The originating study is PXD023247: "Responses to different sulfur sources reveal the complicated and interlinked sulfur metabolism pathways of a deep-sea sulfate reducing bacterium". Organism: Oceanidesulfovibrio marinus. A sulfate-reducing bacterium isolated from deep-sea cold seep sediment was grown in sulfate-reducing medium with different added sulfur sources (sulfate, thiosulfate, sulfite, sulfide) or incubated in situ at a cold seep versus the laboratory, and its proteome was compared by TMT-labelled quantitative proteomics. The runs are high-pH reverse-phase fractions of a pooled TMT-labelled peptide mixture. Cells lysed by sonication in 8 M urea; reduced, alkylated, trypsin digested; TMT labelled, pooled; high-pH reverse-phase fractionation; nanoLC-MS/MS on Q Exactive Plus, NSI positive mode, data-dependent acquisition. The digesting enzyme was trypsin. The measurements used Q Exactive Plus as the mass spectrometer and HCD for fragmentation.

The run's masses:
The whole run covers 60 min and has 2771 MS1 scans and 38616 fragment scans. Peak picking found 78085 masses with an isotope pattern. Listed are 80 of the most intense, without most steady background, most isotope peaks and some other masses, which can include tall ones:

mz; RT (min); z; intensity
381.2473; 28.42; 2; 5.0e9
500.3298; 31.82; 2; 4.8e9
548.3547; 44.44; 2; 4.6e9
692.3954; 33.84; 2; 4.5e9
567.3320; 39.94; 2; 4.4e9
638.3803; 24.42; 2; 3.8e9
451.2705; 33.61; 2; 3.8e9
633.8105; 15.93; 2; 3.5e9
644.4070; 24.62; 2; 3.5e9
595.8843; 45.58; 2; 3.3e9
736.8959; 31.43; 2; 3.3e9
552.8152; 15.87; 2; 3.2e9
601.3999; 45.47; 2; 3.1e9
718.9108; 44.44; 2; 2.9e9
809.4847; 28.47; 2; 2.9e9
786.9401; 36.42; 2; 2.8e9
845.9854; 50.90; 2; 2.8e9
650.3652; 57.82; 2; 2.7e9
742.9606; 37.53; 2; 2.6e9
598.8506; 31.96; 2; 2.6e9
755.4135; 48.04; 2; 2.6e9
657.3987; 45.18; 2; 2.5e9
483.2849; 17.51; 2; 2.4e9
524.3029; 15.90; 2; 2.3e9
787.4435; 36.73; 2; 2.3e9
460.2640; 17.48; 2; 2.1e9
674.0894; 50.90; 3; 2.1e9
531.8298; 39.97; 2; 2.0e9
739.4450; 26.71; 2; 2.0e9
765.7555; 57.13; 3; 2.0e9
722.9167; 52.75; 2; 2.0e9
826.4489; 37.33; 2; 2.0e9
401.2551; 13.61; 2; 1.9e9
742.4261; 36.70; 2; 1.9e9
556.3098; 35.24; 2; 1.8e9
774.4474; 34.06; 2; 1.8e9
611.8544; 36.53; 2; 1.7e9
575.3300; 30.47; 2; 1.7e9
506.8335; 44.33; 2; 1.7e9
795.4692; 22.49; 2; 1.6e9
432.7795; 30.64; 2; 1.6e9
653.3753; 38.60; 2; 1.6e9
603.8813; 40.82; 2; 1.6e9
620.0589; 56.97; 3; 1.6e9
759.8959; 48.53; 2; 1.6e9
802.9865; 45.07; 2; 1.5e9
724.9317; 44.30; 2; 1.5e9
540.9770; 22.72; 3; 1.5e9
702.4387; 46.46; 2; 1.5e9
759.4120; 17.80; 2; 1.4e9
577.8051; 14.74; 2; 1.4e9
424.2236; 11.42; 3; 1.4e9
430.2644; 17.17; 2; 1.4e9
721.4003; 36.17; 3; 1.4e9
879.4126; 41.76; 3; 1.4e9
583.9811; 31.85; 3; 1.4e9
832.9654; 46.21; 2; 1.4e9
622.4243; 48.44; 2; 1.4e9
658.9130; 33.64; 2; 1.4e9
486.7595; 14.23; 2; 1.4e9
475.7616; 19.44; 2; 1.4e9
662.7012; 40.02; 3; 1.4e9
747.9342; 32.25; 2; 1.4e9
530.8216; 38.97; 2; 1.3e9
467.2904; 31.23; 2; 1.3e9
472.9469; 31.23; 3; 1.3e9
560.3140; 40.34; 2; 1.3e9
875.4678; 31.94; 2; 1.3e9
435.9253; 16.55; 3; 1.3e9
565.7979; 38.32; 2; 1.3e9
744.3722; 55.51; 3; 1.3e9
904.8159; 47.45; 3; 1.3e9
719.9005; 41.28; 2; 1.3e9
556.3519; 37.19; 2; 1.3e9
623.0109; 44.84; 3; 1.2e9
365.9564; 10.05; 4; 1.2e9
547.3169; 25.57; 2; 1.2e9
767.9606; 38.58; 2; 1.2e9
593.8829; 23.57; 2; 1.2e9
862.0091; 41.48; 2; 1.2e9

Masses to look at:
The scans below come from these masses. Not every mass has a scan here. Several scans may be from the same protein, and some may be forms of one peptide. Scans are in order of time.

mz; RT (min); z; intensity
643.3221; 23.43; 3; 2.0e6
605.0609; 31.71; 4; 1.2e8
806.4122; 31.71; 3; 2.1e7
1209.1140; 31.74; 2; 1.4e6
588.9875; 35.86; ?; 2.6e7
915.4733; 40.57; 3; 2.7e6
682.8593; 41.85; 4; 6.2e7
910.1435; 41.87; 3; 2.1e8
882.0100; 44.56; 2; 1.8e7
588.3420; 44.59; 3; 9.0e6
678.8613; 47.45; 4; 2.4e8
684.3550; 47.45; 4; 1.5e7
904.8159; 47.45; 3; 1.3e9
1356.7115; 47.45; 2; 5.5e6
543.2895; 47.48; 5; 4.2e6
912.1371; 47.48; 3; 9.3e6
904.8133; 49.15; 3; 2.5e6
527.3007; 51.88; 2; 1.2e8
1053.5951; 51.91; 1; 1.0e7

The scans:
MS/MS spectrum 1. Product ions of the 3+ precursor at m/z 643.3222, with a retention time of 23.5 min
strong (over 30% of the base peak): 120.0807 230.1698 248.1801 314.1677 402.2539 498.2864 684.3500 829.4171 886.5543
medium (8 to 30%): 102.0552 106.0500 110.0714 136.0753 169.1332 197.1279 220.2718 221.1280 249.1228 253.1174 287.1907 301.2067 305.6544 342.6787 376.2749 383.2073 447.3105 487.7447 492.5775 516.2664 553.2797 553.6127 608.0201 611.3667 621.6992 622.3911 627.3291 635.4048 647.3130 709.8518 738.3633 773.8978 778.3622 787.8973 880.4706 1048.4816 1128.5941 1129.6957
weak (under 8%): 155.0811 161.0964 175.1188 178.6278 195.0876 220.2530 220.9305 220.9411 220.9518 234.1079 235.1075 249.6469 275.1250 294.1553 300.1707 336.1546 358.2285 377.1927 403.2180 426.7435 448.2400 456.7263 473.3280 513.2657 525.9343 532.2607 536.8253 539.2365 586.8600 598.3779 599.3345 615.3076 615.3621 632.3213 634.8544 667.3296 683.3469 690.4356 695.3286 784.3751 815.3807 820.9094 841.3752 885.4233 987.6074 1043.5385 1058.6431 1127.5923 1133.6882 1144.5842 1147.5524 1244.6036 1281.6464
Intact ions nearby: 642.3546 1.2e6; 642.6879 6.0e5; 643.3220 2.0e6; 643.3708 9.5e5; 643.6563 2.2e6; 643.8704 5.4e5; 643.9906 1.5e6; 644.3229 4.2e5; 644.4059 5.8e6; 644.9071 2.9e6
Peak identities:
106.0500,y1 +S
253.1174,y2 +F
647.3130,y6
784.3751,y7 +H
885.4233,y8 +T
1048.4816,y9 +Y
1147.5524,y10 +V
1244.6036,y11 +P
287.1907,b1 +(tmt)-G
498.2864,b3 +PN
627.3291,b4 +E
684.3500,b5 +G
880.4706,b7 +PV
1043.5385,b8 +Y
1144.5842,b9 +T
1281.6464,b10 +H
709.8518,b11++ +H
738.3633,b12++ +G
787.8973,b13++ +V
235.1075,y2-H2O
336.1546,y3-H2O
667.3296,b5-NH3
632.3213,b10-H2O++
829.4171,b14-H2O++
599.3345,a4
155.0811,int GP
169.1332,int PV-CO
195.0876,int HG
197.1279,int PV
221.1280,int TF-CO
249.1228,int TF
275.1250,int HH
294.1553,int HGV
539.2365,int YTHH
102.0552,Imm-E
110.0714,Imm-H
120.0807,Imm-F
136.0753,Imm-Y
230.1698,tag ion
Likeliest peptide: (tmt)-GPNEGPVYTHHGVTFS
Match probability: 0.99
Other contenders: -
Source protein: Neelaredoxin (DQK91_14115, A0A6P1ZET7)

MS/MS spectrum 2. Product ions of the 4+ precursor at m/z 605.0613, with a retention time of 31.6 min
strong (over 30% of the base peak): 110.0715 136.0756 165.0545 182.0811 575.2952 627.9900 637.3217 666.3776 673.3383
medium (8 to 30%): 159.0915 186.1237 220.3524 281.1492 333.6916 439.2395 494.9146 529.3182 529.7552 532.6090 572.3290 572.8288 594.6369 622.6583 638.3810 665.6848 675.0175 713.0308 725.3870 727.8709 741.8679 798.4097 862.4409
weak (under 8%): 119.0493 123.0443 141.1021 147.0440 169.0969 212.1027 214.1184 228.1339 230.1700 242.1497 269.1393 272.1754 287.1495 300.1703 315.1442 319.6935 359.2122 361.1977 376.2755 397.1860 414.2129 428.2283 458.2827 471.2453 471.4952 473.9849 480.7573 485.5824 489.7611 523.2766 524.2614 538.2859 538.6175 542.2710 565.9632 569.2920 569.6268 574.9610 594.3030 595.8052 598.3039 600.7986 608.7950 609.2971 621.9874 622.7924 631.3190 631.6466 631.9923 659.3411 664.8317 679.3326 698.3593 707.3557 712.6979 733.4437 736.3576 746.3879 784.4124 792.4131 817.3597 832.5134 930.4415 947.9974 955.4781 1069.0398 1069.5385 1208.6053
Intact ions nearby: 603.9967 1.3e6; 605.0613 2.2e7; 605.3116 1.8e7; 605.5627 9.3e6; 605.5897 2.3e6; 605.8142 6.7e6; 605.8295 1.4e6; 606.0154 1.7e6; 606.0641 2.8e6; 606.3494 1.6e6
Peak identities:
182.0811,y1 +Y
281.1492,y2 +V
359.2122,b1 +(tmt)-E
458.2827,b2 +V
529.3182,b3 +A
666.3776,b4 +H
333.6916,b4++
439.2395,b6++ +PN
489.7611,b7++ +T
1208.6053,b9 +TE
673.3383,b10++ +H
741.8679,b11++ +H
494.9146,b11+++
798.4097,b12++ +I
532.6090,b12+++
862.4409,b13++ +Q
575.2952,b13+++
955.4781,b14++ +W
637.3217,b14+++
675.0175,b15+++ +I
1069.0398,b16++ +N
713.0308,b16+++
480.7573,b7-H2O++
595.8052,b9-H2O++
664.8317,b10-NH3++
638.3810,a4
600.7986,prec-NH3++++
186.1237,int NV-CO
212.1027,int PN
214.1184,int NV
228.1339,int IN
242.1497,int IQ
272.1754,int WI-CO
287.1495,int QW-CO
300.1703,int WI
315.1442,int QW
414.2129,int WIN
428.2283,int IQW
542.2710,int QWIN
110.0715,Imm-H
136.0756,Imm-Y
159.0915,Imm-W
230.1700,tag ion
1069.5385,b16++ isotope
Likeliest peptide: (tmt)-EVAHPNTTEHHIQWINVY
Match probability: 0.99
Other contenders: -
Source protein: Neelaredoxin (DQK91_14115, A0A6P1ZET7)

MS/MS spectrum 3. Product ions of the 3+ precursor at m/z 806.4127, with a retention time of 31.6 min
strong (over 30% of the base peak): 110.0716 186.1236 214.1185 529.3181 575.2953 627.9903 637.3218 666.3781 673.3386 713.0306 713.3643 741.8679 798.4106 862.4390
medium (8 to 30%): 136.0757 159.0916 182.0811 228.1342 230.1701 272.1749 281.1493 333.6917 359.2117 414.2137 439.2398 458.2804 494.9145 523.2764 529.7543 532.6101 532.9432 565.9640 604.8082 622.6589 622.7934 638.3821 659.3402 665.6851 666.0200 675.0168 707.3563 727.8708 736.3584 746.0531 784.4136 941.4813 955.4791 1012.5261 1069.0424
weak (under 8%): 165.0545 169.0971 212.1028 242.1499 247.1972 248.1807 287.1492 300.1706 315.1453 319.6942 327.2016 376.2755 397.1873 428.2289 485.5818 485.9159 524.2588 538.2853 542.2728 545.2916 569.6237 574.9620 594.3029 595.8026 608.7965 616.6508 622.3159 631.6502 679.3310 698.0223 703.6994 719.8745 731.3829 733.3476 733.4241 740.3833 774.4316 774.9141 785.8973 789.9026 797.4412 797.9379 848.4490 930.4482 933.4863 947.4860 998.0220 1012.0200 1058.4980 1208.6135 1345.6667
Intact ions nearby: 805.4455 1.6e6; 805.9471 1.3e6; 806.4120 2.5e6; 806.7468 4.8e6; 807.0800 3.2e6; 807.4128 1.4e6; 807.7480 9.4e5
Same neutral mass as scan 2, in a different charge state and at about the same time. Shared peaks include that scan's b10++, b11++, b12++, b13++, b14++, b16++, y1 and y2.
Peak identities:
182.0811,y1 +Y
281.1493,y2 +V
359.2117,b1 +(tmt)-E
458.2804,b2 +V
529.3181,b3 +A
666.3781,b4 +H
333.6917,b4++
439.2398,b6++ +PN
1208.6135,b9 +TTE
604.8082,b9++
1345.6667,b10 +H
673.3386,b10++
741.8679,b11++ +H
798.4106,b12++ +I
862.4390,b13++ +Q
955.4791,b14++ +W
1012.0200,b15++ +I
1069.0424,b16++ +N
595.8026,b9-H2O++
733.3476,b11-NH3++
789.9026,b12-NH3++
638.3821,a4
327.2016,int INV
414.2137,int WIN
428.2289,int IQW
542.2728,int QWIN
110.0716,Imm-H
136.0757,Imm-Y
159.0916,Imm-W
230.1701,tag ion
1012.5261,b15++ isotope
Likeliest peptide: (tmt)-EVAHPNTTEHHIQWINVY
Match probability: 0.99
Other contenders: -
Source protein: Neelaredoxin (DQK91_14115, A0A6P1ZET7)

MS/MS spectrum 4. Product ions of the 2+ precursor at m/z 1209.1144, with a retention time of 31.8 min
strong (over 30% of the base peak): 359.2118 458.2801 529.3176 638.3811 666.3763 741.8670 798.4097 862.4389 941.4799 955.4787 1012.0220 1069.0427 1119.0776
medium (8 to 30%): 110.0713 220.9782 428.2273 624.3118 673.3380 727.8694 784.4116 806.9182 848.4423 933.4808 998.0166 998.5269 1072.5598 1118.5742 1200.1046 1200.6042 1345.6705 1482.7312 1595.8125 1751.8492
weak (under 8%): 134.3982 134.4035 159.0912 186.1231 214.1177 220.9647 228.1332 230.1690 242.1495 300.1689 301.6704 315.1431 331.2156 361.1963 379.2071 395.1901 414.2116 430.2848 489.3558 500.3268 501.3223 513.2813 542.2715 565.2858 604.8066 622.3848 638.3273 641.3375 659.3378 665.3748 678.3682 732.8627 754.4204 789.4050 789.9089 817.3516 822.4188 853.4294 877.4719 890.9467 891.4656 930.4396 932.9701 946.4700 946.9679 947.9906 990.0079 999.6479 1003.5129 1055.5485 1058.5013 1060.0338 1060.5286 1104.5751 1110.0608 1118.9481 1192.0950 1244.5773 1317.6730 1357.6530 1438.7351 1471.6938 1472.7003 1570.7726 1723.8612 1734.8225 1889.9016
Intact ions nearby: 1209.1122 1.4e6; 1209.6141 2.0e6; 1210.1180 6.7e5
The same neutral mass as scan 2, in a different charge state and at about the same time. Shared peaks include that scan's b3, b4, b10++, b11++, b12++, b13++, b14++ and b16++.
Peak identities:
395.1901,y3 +NVY
822.4188,y6 +QWI
1072.5598,y8 +HI
1751.8492,y14
359.2118,b1 +(tmt)-E
458.2801,b2 +V
529.3176,b3 +A
666.3763,b4 +H
877.4719,b6 +PN
604.8066,b9++ +TTE
1345.6705,b10 +H
673.3380,b10++
1482.7312,b11 +H
741.8670,b11++
1595.8125,b12 +I
798.4097,b12++
1723.8612,b13 +Q
862.4389,b13++
955.4787,b14++ +W
1012.0220,b15++ +I
1069.0427,b16++ +N
1118.5742,b17++ +V
1734.8225,y14-NH3
732.8627,b11-H2O++
789.4050,b12-H2O++
853.4294,b13-H2O++
946.4700,b14-H2O++
946.9679,b14-NH3++
1003.5129,b15-NH3++
1060.0338,b16-H2O++
1060.5286,b16-NH3++
1110.0608,b17-NH3++
331.2156,a1
430.2848,a2
501.3223,a3
638.3811,a4
1317.6730,a10
1200.1046,prec-H2O++
1200.6042,prec-NH3++
186.1231,int NV-CO
214.1177,int NV
228.1332,int IN
242.1495,int IQ
300.1689,int WI
315.1431,int QW
379.2071,int HIQ
414.2116,int WIN
428.2273,int IQW
513.2813,int WINV
542.2715,int QWIN
565.2858,int HIQW
110.0713,Imm-H
159.0912,Imm-W
230.1690,tag ion
789.9089,b12-H2O++ isotope
1119.0776,b17++ isotope
Likeliest peptide: (tmt)-EVAHPNTTEHHIQWINVY
Match probability: 0.99
Other contenders: -
Source protein: Neelaredoxin (DQK91_14115, A0A6P1ZET7)

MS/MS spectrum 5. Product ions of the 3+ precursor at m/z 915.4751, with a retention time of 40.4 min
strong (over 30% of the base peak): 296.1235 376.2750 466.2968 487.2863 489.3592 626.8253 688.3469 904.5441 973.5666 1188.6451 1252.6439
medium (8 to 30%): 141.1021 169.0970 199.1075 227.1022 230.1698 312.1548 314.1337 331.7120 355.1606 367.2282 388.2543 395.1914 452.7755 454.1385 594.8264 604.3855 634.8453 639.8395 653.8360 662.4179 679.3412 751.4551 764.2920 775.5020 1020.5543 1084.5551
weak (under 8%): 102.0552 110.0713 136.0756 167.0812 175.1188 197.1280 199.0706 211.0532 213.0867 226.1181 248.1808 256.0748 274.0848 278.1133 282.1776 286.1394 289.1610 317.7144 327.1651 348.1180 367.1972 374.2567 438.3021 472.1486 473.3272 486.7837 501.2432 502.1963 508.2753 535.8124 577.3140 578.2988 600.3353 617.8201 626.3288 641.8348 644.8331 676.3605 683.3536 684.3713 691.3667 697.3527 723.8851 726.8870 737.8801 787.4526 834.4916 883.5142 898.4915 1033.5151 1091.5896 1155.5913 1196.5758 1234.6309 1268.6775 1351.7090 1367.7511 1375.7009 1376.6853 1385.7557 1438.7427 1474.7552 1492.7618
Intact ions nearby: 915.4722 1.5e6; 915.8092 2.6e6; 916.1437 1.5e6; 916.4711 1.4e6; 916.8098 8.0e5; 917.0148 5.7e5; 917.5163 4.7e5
Peak identities:
376.2750,y1 +K(tmt)
489.3592,y2 +I
604.3855,y3 +D
751.4551,y4 +F
898.4915,y5 +M(ox)
1084.5551,y7 +GE
1155.5913,y8 +A
578.2988,y8++
1252.6439,y9 +P
626.8253,y9++
1351.7090,y10 +V
676.3605,y10++
1438.7427,y11 +S
367.2282,b1 +(tmt)-H
466.2968,b2 +V
282.1776,b3++ +P
662.4179,b4 +V
331.7120,b4++
775.5020,b5 +I
388.2543,b5++
904.5441,b6 +E
452.7755,b6++
653.8360,b9++ +C(cam)P(ox)E
697.3527,b10++ +S
1492.7618,b11 +V
834.4916,y5-CH4SO
1020.5543,y7-CH4SO
1091.5896,y8-CH4SO
1188.6451,y9-CH4SO
1234.6309,y9-H2O
594.8264,y9-CH4SO++
617.8201,y9-H2O++
644.8331,b9-H2O++
688.3469,b10-H2O++
1474.7552,b11-H2O
737.8801,b11-H2O++
438.3021,a2
141.1021,int PA-CO
169.0970,int PA
197.1280,int VP
226.1181,int PAG
274.0848,int C(cam)P(ox)
355.1606,int PAGE
502.1963,int PAGEM(ox)
102.0552,Imm-E
110.0713,Imm-H
230.1698,tag ion
Likeliest peptide: (tmt)-HVPVIEC(cam)P(ox)ESVPAGEM(ox)FDIK(tmt)
Match probability: 0.75
Other contenders: anything else, 0.25
Source protein: Neelaredoxin (DQK91_14115, A0A6P1ZET7), if the peptide is right

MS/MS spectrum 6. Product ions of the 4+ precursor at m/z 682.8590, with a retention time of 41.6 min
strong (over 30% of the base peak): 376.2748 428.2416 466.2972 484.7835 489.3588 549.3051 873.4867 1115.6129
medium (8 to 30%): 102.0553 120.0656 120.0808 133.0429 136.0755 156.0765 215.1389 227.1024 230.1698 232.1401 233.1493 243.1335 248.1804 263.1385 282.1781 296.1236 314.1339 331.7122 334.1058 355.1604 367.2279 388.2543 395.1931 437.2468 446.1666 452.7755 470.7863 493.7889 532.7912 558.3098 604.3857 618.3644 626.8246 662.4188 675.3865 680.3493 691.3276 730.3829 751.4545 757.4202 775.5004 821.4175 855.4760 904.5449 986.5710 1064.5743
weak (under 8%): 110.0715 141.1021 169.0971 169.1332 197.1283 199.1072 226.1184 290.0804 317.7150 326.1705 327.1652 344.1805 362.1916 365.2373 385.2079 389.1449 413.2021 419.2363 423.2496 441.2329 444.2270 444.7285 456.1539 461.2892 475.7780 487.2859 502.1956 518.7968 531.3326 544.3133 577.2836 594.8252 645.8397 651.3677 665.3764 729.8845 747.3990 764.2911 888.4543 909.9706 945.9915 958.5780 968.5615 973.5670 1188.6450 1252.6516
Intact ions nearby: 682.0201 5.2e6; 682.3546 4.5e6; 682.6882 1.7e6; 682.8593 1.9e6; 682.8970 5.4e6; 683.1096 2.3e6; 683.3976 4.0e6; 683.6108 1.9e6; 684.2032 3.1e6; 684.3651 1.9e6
Peak identities:
376.2748,y1 +K(tmt)
489.3588,y2 +I
604.3857,y3 +D
751.4545,y4 +F
1252.6516,y9
626.8246,y9++
367.2279,b1 +(tmt)-H
466.2972,b2 +V
282.1781,b3++ +P
662.4188,b4 +V
331.7122,b4++
775.5004,b5 +I
388.2543,b5++
904.5449,b6 +E
452.7755,b6++
1064.5743,b7 +C(cam)
532.7912,b7++
645.8397,b9++ +PE
441.2329,y5-NH3++
1188.6450,y9-CH4SO
594.8252,y9-CH4SO++
680.3493,b10-H2O++
729.8845,b11-H2O++
226.1184,int PAG
296.1236,int PES-H2O
314.1339,int PES
334.1058,int GEM(ox)
355.1604,int PAGE
413.2021,int PESV
502.1956,int PAGEM(ox)
102.0553,Imm-E
110.0715,Imm-H
120.0808,Imm-F
133.0429,Imm-C(cam)
230.1698,tag ion
730.3829,b11-H2O++ isotope
Likeliest peptide: (tmt)-HVPVIEC(cam)PESVPAGEM(ox)FDIK(tmt)
Match probability: 0.99
Other contenders: -
Source protein: Neelaredoxin (DQK91_14115, A0A6P1ZET7)

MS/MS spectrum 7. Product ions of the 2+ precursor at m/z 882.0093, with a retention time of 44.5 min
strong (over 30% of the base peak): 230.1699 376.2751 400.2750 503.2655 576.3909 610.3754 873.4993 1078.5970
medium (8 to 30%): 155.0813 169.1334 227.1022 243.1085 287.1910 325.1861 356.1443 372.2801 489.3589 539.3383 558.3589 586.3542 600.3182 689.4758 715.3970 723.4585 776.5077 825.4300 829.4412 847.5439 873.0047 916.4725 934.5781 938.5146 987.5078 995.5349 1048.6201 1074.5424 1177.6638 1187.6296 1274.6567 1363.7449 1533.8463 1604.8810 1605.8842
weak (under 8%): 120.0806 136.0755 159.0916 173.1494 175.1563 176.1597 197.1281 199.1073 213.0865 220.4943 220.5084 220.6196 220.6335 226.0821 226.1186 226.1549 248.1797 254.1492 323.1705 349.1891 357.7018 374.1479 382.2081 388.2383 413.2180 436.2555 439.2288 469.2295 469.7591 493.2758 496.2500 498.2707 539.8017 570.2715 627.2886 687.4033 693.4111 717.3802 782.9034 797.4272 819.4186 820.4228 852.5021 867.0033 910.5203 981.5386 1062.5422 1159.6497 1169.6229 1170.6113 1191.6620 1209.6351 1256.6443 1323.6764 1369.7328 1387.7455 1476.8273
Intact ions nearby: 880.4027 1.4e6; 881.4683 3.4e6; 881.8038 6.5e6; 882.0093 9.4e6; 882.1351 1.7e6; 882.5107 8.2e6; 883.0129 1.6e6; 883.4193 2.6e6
Peak identities:
376.2751,y1 +K(tmt)
489.3589,y2 +L
576.3909,y3 +S
689.4758,y4 +I
776.5077,y5 +S
847.5439,y6 +A
934.5781,y7 +S
1048.6201,y8 +N
1177.6638,y9 +E
1363.7449,y10 +W
1476.8273,y11 +L
287.1910,b1 +(tmt)-G
400.2750,b2 +L
586.3542,b3 +W
715.3970,b4 +E
829.4412,b5 +N
916.4725,b6 +S
987.5078,b7 +A
1074.5424,b8 +S
1187.6296,b9 +I
1274.6567,b10 +S
1387.7455,b11 +L
1159.6497,y9-H2O
1169.6229,b9-H2O
1256.6443,b10-H2O
1369.7328,b11-H2O
372.2801,a2
558.3589,a3
687.4033,a4
873.0047,prec-H2O++
873.4993,prec-NH3++
159.0916,Imm-W
230.1699,tag ion
Likeliest peptide: (tmt)-GLWENSASISLK(tmt)
Match probability: 0.99
Other contenders: -
Source protein: Neelaredoxin (DQK91_14115, A0A6P1ZET7)

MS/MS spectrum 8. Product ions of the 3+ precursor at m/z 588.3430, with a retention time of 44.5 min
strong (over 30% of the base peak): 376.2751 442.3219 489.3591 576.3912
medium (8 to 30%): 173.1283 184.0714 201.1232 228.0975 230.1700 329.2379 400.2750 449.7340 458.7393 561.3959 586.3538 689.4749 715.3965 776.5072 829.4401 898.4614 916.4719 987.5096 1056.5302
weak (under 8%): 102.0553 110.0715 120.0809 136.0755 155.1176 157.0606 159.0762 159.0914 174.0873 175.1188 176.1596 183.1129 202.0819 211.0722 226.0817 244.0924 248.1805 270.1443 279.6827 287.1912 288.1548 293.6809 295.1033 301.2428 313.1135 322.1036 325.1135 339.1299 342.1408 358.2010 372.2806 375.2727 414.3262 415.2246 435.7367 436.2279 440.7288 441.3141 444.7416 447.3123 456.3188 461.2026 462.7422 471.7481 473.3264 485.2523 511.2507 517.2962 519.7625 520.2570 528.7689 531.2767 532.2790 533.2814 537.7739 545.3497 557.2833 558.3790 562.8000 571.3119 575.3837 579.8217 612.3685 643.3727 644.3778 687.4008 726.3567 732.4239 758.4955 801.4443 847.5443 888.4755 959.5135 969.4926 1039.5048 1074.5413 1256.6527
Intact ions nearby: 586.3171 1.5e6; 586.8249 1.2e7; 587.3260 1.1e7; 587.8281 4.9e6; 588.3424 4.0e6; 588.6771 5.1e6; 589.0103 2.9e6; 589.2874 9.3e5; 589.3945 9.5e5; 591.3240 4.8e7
The same neutral mass as scan 7, at another charge and at about the same time. The peaks in common include that scan's b7, b8, y1, y2, y3, y4, y5 and y6.
Peak identities:
376.2751,y1 +K(tmt)
489.3591,y2 +L
576.3912,y3 +S
689.4749,y4 +I
776.5072,y5 +S
847.5443,y6 +A
287.1912,b1 +(tmt)-G
400.2750,b2 +L
586.3538,b3 +W
715.3965,b4 +E
829.4401,b5 +N
916.4719,b6 +S
987.5096,b7 +A
1074.5413,b8 +S
558.3790,y3-H2O
758.4955,y5-H2O
898.4614,b6-H2O
969.4926,b7-H2O
1056.5302,b8-H2O
1256.6527,b10-H2O
372.2806,a2
687.4008,a4
801.4443,a5
888.4755,a6
959.5135,a7
159.0762,int SA
173.1283,int SI-CO
174.0873,int NS-CO
183.1129,int SI-H2O
184.0714,int NS-H2O
201.1232,int SI
202.0819,int NS
226.0817,int EN-H2O
244.0924,int EN
270.1443,int SIS-H2O
288.1548,int SIS
102.0553,Imm-E
159.0914,Imm-W
230.1700,tag ion
Likeliest peptide: (tmt)-GLWENSASISLK(tmt)
Match probability: 0.99
Other contenders: -
Source protein: Neelaredoxin (DQK91_14115, A0A6P1ZET7)

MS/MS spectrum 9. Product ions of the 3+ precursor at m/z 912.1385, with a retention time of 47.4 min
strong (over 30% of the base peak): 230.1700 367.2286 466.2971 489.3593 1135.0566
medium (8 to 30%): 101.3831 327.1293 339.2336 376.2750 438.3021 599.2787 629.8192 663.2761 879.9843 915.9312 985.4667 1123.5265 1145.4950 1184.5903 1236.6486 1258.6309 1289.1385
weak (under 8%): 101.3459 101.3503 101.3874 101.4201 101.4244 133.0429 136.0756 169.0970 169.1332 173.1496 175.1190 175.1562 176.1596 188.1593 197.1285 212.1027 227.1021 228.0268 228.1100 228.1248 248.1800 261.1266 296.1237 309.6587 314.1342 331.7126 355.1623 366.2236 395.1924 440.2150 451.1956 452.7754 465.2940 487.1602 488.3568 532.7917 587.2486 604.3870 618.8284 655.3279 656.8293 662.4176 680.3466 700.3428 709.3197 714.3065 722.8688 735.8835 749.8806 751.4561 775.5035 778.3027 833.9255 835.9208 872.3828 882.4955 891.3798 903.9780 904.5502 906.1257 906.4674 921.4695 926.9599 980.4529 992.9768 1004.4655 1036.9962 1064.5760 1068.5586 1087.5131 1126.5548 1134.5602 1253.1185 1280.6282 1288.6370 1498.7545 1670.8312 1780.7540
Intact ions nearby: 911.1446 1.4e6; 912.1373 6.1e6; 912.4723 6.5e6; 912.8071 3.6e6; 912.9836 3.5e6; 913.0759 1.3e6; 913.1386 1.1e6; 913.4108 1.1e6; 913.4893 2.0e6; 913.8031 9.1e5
Compared with scan 6, the neutral mass is about 5.99 Da heavier. The peaks in common include that scan's b6, b6++, b7, b7++, y1, y2, y3 and y4.
Peak identities:
376.2750,y1 +K(tmt)
489.3593,y2 +I
604.3870,y3 +D
751.4561,y4 +F
882.4955,y5 +M
1068.5586,y7 +GE
1236.6486,y9 +PA
618.8284,y9++
1670.8312,y13
835.9208,y13++
915.9312,y14++ +C(cam)
980.4529,y15++ +E
1036.9962,y16++ +I
1135.0566,y18++ +PV
1184.5903,y19++ +V
367.2286,b1 +(tmt)-H
466.2971,b2 +V
662.4176,b4 +PV
331.7126,b4++
775.5035,b5 +I
904.5502,b6 +E
452.7754,b6++
1064.5760,b7 +C(cam)
532.7917,b7++
656.8293,b9++ +PE(na)
700.3428,b10++ +S
1498.7545,b11 +V
749.8806,b11++
833.9255,b13++ +PA
926.9599,b15++ +GE
1123.5265,b18++ +MFD
339.2336,a1
438.3021,a2
906.1257,prec-H2O+++
906.4674,prec-NH3+++
169.0970,int PA
169.1332,int VP-CO
197.1285,int VP
355.1623,int PAGE
133.0429,Imm-C(cam)
230.1700,tag ion
Likeliest peptide: (tmt)-HVPVIEC(cam)PESVPAGEMFDIK(tmt) with a sodium ion in place of a proton (+21.982 Da); the site is not settled
Match probability: 0.90
Other contenders: -
Source protein: Neelaredoxin (DQK91_14115, A0A6P1ZET7)

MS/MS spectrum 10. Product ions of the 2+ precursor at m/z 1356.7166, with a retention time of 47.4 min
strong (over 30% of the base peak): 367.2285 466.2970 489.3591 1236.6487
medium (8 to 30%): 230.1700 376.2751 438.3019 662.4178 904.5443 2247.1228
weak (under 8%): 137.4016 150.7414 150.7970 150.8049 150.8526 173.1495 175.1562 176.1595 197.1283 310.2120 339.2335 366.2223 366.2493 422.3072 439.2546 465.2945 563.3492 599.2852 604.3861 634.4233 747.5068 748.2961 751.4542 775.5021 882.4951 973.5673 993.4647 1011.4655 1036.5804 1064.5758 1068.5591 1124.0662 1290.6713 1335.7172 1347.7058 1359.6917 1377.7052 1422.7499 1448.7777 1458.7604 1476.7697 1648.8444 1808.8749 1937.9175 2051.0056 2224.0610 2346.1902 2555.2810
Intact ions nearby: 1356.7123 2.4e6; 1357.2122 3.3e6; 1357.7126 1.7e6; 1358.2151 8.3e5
Relative to scan 6, this peptide measures about 15.99 Da lighter. The peaks in common include that scan's b4, b5, b6, b7, y1, y2, y3 and y4. Shifted by that mass: scan 6's y9 to 1236.6487.
Peak identities:
376.2751,y1 +K(tmt)
489.3591,y2 +I
604.3861,y3 +D
751.4542,y4 +F
882.4951,y5 +M
1068.5591,y7 +GE
1236.6487,y9 +PA
1335.7172,y10 +V
1422.7499,y11 +S
1648.8444,y13 +PE
1808.8749,y14 +C(cam)
1937.9175,y15 +E
2051.0056,y16 +I
2247.1228,y18 +PV
1124.0662,y18++
2346.1902,y19 +V
367.2285,b1 +(tmt)-H
466.2970,b2 +V
563.3492,b3 +P
662.4178,b4 +V
775.5021,b5 +I
904.5443,b6 +E
1064.5758,b7 +C(cam)
1290.6713,b9 +PE
1377.7052,b10 +S
1476.7697,b11 +V
2224.0610,b18
1359.6917,b10-H2O
1458.7604,b11-H2O
339.2335,a1
438.3019,a2
634.4233,a4
747.5068,a5
1036.5804,a7
1448.7777,a11
1347.7058,prec-H2O++
197.1283,int VP
310.2120,int PVI
439.2546,int PVIE
599.2852,int PVIEC(cam)
230.1700,tag ion
Likeliest peptide: (tmt)-HVPVIEC(cam)PESVPAGEMFDIK(tmt)
Match probability: 0.99
Other contenders: -
Source protein: Neelaredoxin (DQK91_14115, A0A6P1ZET7)

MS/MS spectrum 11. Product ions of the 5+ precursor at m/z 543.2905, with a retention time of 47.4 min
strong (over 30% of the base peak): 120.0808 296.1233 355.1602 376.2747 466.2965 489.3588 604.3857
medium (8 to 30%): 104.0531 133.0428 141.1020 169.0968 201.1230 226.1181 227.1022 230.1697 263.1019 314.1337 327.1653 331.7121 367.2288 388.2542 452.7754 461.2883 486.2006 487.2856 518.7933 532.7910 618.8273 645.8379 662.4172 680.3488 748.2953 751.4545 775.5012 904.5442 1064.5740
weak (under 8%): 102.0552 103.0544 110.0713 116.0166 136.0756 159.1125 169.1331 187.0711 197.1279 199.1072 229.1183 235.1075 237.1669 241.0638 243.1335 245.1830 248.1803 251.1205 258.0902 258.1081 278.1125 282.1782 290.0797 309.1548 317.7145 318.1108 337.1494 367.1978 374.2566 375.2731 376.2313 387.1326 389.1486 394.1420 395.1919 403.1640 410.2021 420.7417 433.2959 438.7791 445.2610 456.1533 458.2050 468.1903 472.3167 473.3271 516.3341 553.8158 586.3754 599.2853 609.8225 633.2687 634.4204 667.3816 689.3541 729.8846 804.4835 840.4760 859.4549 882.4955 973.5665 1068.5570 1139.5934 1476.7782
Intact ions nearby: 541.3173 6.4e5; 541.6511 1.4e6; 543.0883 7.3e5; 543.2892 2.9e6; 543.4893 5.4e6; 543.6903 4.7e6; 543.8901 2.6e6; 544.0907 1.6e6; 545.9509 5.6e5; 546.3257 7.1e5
Same neutral mass as scan 10, in a different charge state and at about the same time. Shared peaks include that scan's b7, b11, y1, y2, y3, y4, y5 and y7.
Peak identities:
376.2747,y1 +K(tmt)
489.3588,y2 +I
245.1830,y2++
604.3857,y3 +D
751.4545,y4 +F
376.2313,y4++
882.4955,y5 +M
1068.5570,y7 +GE
1139.5934,y8 +A
618.8273,y9++ +P
367.2288,b1 +(tmt)-H
466.2965,b2 +V
282.1782,b3++ +P
662.4172,b4 +V
331.7121,b4++
775.5012,b5 +I
388.2542,b5++
904.5442,b6 +E
452.7754,b6++
1064.5740,b7 +C(cam)
532.7910,b7++
645.8379,b9++ +PE
689.3541,b10++ +S
1476.7782,b11 +V
586.3754,y3-H2O
609.8225,y9-H2O++
680.3488,b10-H2O++
729.8846,b11-H2O++
634.4204,a4
141.1020,int PA-CO
169.0968,int PA
169.1331,int VP-CO
187.0711,int GE
197.1279,int VP
199.1072,int PE-CO
201.1230,int DI-CO
226.1181,int PAG
227.1022,int PE
229.1183,int DI
235.1075,int FD-CO
243.1335,int IE
258.0902,int C(cam)P
258.1081,int AGE
263.1019,int FD
290.0797,int EC(cam)
296.1233,int PES-H2O
314.1337,int PES
318.1108,int GEM
355.1602,int PAGE
387.1326,int EC(cam)P
389.1486,int AGEM
394.1420,int MFD
403.1640,int IEC(cam)
486.2006,int PAGEM
599.2853,int PVIEC(cam)
633.2687,int PAGEMF
102.0552,Imm-E
104.0531,Imm-M
110.0713,Imm-H
120.0808,Imm-F
133.0428,Imm-C(cam)
230.1697,tag ion
Likeliest peptide: (tmt)-HVPVIEC(cam)PESVPAGEMFDIK(tmt)
Match probability: 0.99
Other contenders: -
Source protein: Neelaredoxin (DQK91_14115, A0A6P1ZET7)

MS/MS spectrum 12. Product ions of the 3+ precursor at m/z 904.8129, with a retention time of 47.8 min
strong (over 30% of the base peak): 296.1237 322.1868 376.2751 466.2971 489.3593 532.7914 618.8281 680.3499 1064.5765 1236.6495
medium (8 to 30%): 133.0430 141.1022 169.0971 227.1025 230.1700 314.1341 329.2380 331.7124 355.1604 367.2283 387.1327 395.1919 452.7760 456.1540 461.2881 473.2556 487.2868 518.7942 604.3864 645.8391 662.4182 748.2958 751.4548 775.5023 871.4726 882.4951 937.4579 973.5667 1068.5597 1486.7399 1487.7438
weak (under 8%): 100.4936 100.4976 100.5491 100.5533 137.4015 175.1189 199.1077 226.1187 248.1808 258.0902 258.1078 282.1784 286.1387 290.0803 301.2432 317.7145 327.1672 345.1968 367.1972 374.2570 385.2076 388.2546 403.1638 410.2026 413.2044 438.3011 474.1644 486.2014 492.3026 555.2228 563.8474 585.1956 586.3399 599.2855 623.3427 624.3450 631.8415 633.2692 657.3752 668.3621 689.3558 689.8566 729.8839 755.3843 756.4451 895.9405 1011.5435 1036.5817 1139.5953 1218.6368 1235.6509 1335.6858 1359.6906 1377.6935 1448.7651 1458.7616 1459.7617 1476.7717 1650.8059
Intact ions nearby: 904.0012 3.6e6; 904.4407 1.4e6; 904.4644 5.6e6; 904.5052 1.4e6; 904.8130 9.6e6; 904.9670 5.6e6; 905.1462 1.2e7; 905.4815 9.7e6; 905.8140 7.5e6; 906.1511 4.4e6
The same neutral mass as scan 11, in a different charge state and at about the same time. The peaks in common include scan 11's y1, y2, y3, y4, y5, y7, y8 and y9++.
Peak identities:
376.2751,y1 +K(tmt)
489.3593,y2 +I
604.3864,y3 +D
751.4548,y4 +F
882.4951,y5 +M
1011.5435,y6 +E
1068.5597,y7 +G
1139.5953,y8 +A
1236.6495,y9 +P
618.8281,y9++
668.3621,y10++ +V
367.2283,b1 +(tmt)-H
466.2971,b2 +V
282.1784,b3++ +P
662.4182,b4 +V
331.7124,b4++
775.5023,b5 +I
388.2546,b5++
452.7760,b6++ +E
1064.5765,b7 +C(cam)
532.7914,b7++
645.8391,b9++ +PE
1377.6935,b10 +S
689.3558,b10++
1476.7717,b11 +V
1218.6368,y9-H2O
895.9405,y14-H2O++
1359.6906,b10-H2O
680.3499,b10-H2O++
1458.7616,b11-H2O
729.8839,b11-H2O++
438.3011,a2
1036.5817,a7
141.1022,int PA-CO
169.0971,int PA
199.1077,int PE-CO
226.1187,int PAG
227.1025,int PE
258.0902,int C(cam)P
258.1078,int AGE
290.0803,int EC(cam)
296.1237,int PES-H2O
314.1341,int PES
355.1604,int PAGE
387.1327,int EC(cam)P
403.1638,int IEC(cam)
413.2044,int PESV
474.1644,int C(cam)PES
486.2014,int PAGEM
599.2855,int PVIEC(cam)
633.2692,int PAGEMF
133.0430,Imm-C(cam)
230.1700,tag ion
689.8566,b10++ isotope
1459.7617,b11-H2O isotope
Likeliest peptide: (tmt)-HVPVIEC(cam)PESVPAGEMFDIK(tmt)
Match probability: 0.99
Other contenders: -
Source protein: Neelaredoxin (DQK91_14115, A0A6P1ZET7)

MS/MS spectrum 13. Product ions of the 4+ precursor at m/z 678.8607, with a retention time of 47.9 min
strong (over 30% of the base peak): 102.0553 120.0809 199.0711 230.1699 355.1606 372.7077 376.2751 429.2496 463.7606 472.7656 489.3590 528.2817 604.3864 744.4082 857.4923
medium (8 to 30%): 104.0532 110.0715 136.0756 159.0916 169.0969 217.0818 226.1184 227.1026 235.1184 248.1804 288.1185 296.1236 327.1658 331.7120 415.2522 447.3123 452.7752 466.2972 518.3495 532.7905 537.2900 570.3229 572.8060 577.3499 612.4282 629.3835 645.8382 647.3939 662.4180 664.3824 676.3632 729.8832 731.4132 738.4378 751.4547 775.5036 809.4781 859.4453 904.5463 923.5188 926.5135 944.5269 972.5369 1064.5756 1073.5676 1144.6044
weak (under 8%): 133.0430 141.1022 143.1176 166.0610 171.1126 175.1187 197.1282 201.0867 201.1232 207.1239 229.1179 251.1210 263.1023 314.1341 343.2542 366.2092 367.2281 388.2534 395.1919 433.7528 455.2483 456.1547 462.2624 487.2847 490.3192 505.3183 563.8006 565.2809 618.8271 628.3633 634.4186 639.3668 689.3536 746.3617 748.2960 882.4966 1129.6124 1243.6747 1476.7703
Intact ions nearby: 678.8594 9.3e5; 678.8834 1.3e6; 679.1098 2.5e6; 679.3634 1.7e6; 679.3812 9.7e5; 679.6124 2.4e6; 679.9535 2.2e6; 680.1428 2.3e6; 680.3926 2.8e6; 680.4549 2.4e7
Same neutral mass as scan 11, at another charge and at about the same time. The peaks in common include that scan's b10++, b11, y1, y2, y3, y4, y5 and y9++.
Peak identities:
376.2751,y1 +K(tmt)
489.3590,y2 +I
604.3864,y3 +D
751.4547,y4 +F
882.4966,y5 +M
618.8271,y9++
367.2281,b1 +(tmt)-H
466.2972,b2 +V
662.4180,b4 +PV
331.7120,b4++
775.5036,b5 +I
388.2534,b5++
904.5463,b6 +E
452.7752,b6++
1064.5756,b7 +C(cam)
532.7905,b7++
645.8382,b9++ +PE
689.3536,b10++ +S
1476.7703,b11 +V
729.8832,b11-H2O++
634.4186,a4
226.1184,int PAG
296.1236,int PES-H2O
314.1341,int PES
355.1606,int PAGE
102.0553,Imm-E
104.0532,Imm-M
110.0715,Imm-H
120.0809,Imm-F
133.0430,Imm-C(cam)
230.1699,tag ion
Likeliest peptide: (tmt)-HVPVIEC(cam)PESVPAGEMFDIK(tmt)
Match probability: 0.99
Other contenders: -
Source protein: Neelaredoxin (DQK91_14115, A0A6P1ZET7)

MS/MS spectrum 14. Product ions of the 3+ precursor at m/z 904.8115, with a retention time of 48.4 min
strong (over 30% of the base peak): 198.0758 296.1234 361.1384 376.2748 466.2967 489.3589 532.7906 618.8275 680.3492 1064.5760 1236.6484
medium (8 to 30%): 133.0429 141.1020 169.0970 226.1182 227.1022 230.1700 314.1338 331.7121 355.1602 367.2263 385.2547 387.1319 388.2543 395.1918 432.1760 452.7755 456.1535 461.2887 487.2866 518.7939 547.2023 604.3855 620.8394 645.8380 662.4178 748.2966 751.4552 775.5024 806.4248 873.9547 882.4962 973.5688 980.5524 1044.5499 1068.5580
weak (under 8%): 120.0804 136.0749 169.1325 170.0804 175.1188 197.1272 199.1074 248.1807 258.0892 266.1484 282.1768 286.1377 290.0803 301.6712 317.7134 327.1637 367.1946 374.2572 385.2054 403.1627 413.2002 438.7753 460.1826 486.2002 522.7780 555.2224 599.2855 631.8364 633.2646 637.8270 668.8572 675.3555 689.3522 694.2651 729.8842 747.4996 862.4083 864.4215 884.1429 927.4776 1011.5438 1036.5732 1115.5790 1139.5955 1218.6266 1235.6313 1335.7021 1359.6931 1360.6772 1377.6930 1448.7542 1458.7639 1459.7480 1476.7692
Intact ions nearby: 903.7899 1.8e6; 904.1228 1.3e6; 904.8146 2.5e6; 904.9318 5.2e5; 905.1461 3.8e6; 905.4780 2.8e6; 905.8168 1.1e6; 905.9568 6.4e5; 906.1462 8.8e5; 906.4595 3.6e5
The same neutral mass as scan 13, in a different charge state and at about the same time. The peaks in common include scan 13's b10++, b11, y1, y2, y3, y4, y5 and y9++.
Peak identities:
376.2748,y1 +K(tmt)
489.3589,y2 +I
604.3855,y3 +D
751.4552,y4 +F
882.4962,y5 +M
1011.5438,y6 +E
1068.5580,y7 +G
1139.5955,y8 +A
1236.6484,y9 +P
618.8275,y9++
367.2263,b1 +(tmt)-H
466.2967,b2 +V
282.1768,b3++ +P
662.4178,b4 +V
331.7121,b4++
775.5024,b5 +I
388.2543,b5++
452.7755,b6++ +E
1064.5760,b7 +C(cam)
532.7906,b7++
645.8380,b9++ +PE
1377.6930,b10 +S
689.3522,b10++
1476.7692,b11 +V
1218.6266,y9-H2O
1359.6931,b10-H2O
680.3492,b10-H2O++
1458.7639,b11-H2O
729.8842,b11-H2O++
1036.5732,a7
141.1020,int PA-CO
169.0970,int PA
169.1325,int VP-CO
197.1272,int VP
199.1074,int PE-CO
226.1182,int PAG
227.1022,int PE
258.0892,int C(cam)P
290.0803,int EC(cam)
296.1234,int PES-H2O
314.1338,int PES
355.1602,int PAGE
387.1319,int EC(cam)P
403.1627,int IEC(cam)
413.2002,int PESV
486.2002,int PAGEM
599.2855,int PVIEC(cam)
633.2646,int PAGEMF
120.0804,Imm-F
133.0429,Imm-C(cam)
230.1700,tag ion
Likeliest peptide: (tmt)-HVPVIEC(cam)PESVPAGEMFDIK(tmt)
Match probability: 0.99
Other contenders: -
Source protein: Neelaredoxin (DQK91_14115, A0A6P1ZET7)

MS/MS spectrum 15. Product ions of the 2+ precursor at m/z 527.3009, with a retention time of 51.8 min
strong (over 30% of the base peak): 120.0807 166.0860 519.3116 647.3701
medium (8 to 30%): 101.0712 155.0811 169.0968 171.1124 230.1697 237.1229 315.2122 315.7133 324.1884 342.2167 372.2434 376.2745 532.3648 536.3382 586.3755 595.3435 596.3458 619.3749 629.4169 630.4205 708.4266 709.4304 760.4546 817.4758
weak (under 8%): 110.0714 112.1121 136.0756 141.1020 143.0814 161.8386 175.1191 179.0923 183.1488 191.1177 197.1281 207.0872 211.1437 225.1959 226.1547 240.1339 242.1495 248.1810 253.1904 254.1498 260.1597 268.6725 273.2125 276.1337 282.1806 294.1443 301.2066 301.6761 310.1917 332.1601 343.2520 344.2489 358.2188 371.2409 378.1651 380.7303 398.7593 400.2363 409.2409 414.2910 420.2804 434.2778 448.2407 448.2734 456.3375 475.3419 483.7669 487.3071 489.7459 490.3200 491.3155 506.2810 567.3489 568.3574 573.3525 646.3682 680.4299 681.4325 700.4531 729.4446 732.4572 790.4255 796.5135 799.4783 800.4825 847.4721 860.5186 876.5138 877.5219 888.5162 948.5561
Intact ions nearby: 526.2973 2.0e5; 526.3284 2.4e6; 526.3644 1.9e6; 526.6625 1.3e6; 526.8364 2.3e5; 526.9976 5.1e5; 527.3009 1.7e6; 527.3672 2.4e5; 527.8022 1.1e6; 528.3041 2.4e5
Peak identities:
166.0860,y1 +F
237.1229,y2 +A
294.1443,y3 +G
301.2066,b1 +(tmt)-A
372.2434,b2 +A
519.3116,b3 +F
647.3701,b4 +Q
760.4546,b5 +I
817.4758,b6 +G
888.5162,b7 +A
276.1337,y3-H2O
273.2125,a1
344.2489,a2
491.3155,a3
619.3749,a4
732.4572,a5
860.5186,a7
171.1124,int IG
242.1495,int QI
101.0712,Imm-Q
120.0807,Imm-F
230.1697,tag ion
Likeliest peptide: (tmt)-AAFQIGAF
Match probability: 0.99
Other contenders: -
Source protein: Neelaredoxin (DQK91_14115, A0A6P1ZET7)

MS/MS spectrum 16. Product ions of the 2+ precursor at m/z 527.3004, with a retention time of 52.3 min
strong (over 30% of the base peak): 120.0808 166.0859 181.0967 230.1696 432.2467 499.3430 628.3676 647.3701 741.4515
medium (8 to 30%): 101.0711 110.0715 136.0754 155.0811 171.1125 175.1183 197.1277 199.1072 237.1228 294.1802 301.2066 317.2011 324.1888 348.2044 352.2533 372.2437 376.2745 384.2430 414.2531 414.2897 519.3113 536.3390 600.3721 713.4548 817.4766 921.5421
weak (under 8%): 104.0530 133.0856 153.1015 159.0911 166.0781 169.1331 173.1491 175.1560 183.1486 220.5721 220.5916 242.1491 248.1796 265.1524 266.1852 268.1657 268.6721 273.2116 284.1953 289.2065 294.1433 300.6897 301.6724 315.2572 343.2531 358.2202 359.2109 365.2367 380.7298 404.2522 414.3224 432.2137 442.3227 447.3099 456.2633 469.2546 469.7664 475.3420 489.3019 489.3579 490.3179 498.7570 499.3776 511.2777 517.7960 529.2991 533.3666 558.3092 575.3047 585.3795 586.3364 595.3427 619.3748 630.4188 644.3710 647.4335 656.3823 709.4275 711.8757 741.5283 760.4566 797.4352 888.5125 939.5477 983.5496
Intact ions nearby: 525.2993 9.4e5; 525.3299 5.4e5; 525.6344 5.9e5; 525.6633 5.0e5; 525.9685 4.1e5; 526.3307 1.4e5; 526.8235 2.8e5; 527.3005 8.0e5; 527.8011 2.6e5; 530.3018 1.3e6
The same precursor as scan 15. Recurring here: that scan's b3, b4, b5, b6, b7, y1, y2 and y3.
Peak identities:
166.0859,y1 +F
237.1228,y2 +A
294.1433,y3 +G
301.2066,b1 +(tmt)-A
372.2437,b2 +A
519.3113,b3 +F
647.3701,b4 +Q
760.4566,b5 +I
817.4766,b6 +G
888.5125,b7 +A
273.2116,a1
619.3748,a4
242.1491,int IGA
101.0711,Imm-Q
120.0808,Imm-F
230.1696,tag ion
Likeliest peptide: (tmt)-AAFQIGAF
Match probability: 0.99
Other contenders: -
Source protein: Neelaredoxin (DQK91_14115, A0A6P1ZET7)

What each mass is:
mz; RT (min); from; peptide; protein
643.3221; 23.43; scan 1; (tmt)-GPNEGPVYTHHGVTFS; Neelaredoxin (A0A6P1ZET7)
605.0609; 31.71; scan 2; (tmt)-EVAHPNTTEHHIQWINVY; Neelaredoxin (A0A6P1ZET7)
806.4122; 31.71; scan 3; (tmt)-EVAHPNTTEHHIQWINVY; Neelaredoxin (A0A6P1ZET7)
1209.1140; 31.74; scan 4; (tmt)-EVAHPNTTEHHIQWINVY; Neelaredoxin (A0A6P1ZET7)
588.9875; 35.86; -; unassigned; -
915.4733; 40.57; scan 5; (tmt)-HVPVIEC(cam)P(ox)ESVPAGEM(ox)FDIK(tmt) (uncertain); Neelaredoxin (A0A6P1ZET7), if the peptide is right
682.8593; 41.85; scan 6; (tmt)-HVPVIEC(cam)PESVPAGEM(ox)FDIK(tmt); Neelaredoxin (A0A6P1ZET7)
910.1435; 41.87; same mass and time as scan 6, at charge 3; (tmt)-HVPVIEC(cam)PESVPAGEM(ox)FDIK(tmt); Neelaredoxin (A0A6P1ZET7)
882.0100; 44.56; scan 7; (tmt)-GLWENSASISLK(tmt); Neelaredoxin (A0A6P1ZET7)
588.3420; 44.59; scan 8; (tmt)-GLWENSASISLK(tmt); Neelaredoxin (A0A6P1ZET7)
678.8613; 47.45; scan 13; (tmt)-HVPVIEC(cam)PESVPAGEMFDIK(tmt); Neelaredoxin (A0A6P1ZET7)
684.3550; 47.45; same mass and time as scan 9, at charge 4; (tmt)-HVPVIEC(cam)PESVPAGEMFDIK(tmt) with a sodium ion in place of a proton (+21.982 Da) (unlocalised); Neelaredoxin (A0A6P1ZET7)
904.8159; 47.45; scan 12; (tmt)-HVPVIEC(cam)PESVPAGEMFDIK(tmt); Neelaredoxin (A0A6P1ZET7)
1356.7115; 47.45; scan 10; (tmt)-HVPVIEC(cam)PESVPAGEMFDIK(tmt); Neelaredoxin (A0A6P1ZET7)
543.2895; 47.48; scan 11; (tmt)-HVPVIEC(cam)PESVPAGEMFDIK(tmt); Neelaredoxin (A0A6P1ZET7)
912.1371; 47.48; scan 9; (tmt)-HVPVIEC(cam)PESVPAGEMFDIK(tmt) with a sodium ion in place of a proton (+21.982 Da) (unlocalised); Neelaredoxin (A0A6P1ZET7)
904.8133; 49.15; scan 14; (tmt)-HVPVIEC(cam)PESVPAGEMFDIK(tmt); Neelaredoxin (A0A6P1ZET7)
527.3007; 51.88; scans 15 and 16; (tmt)-AAFQIGAF; Neelaredoxin (A0A6P1ZET7)
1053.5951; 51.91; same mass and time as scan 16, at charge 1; (tmt)-AAFQIGAF; Neelaredoxin (A0A6P1ZET7)

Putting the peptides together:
- Scans 1, 2, 3, 4, 6, 7, 8, 9, 10, 11, 12, 13, 14, 15 and 16: 5 peptides of Neelaredoxin (DQK91_14115, A0A6P1ZET7). These scans cover residues 17-36, 42-59, 67-74, 85-100 and 119-130 of its 130 residues. Scan 5 may belong here too.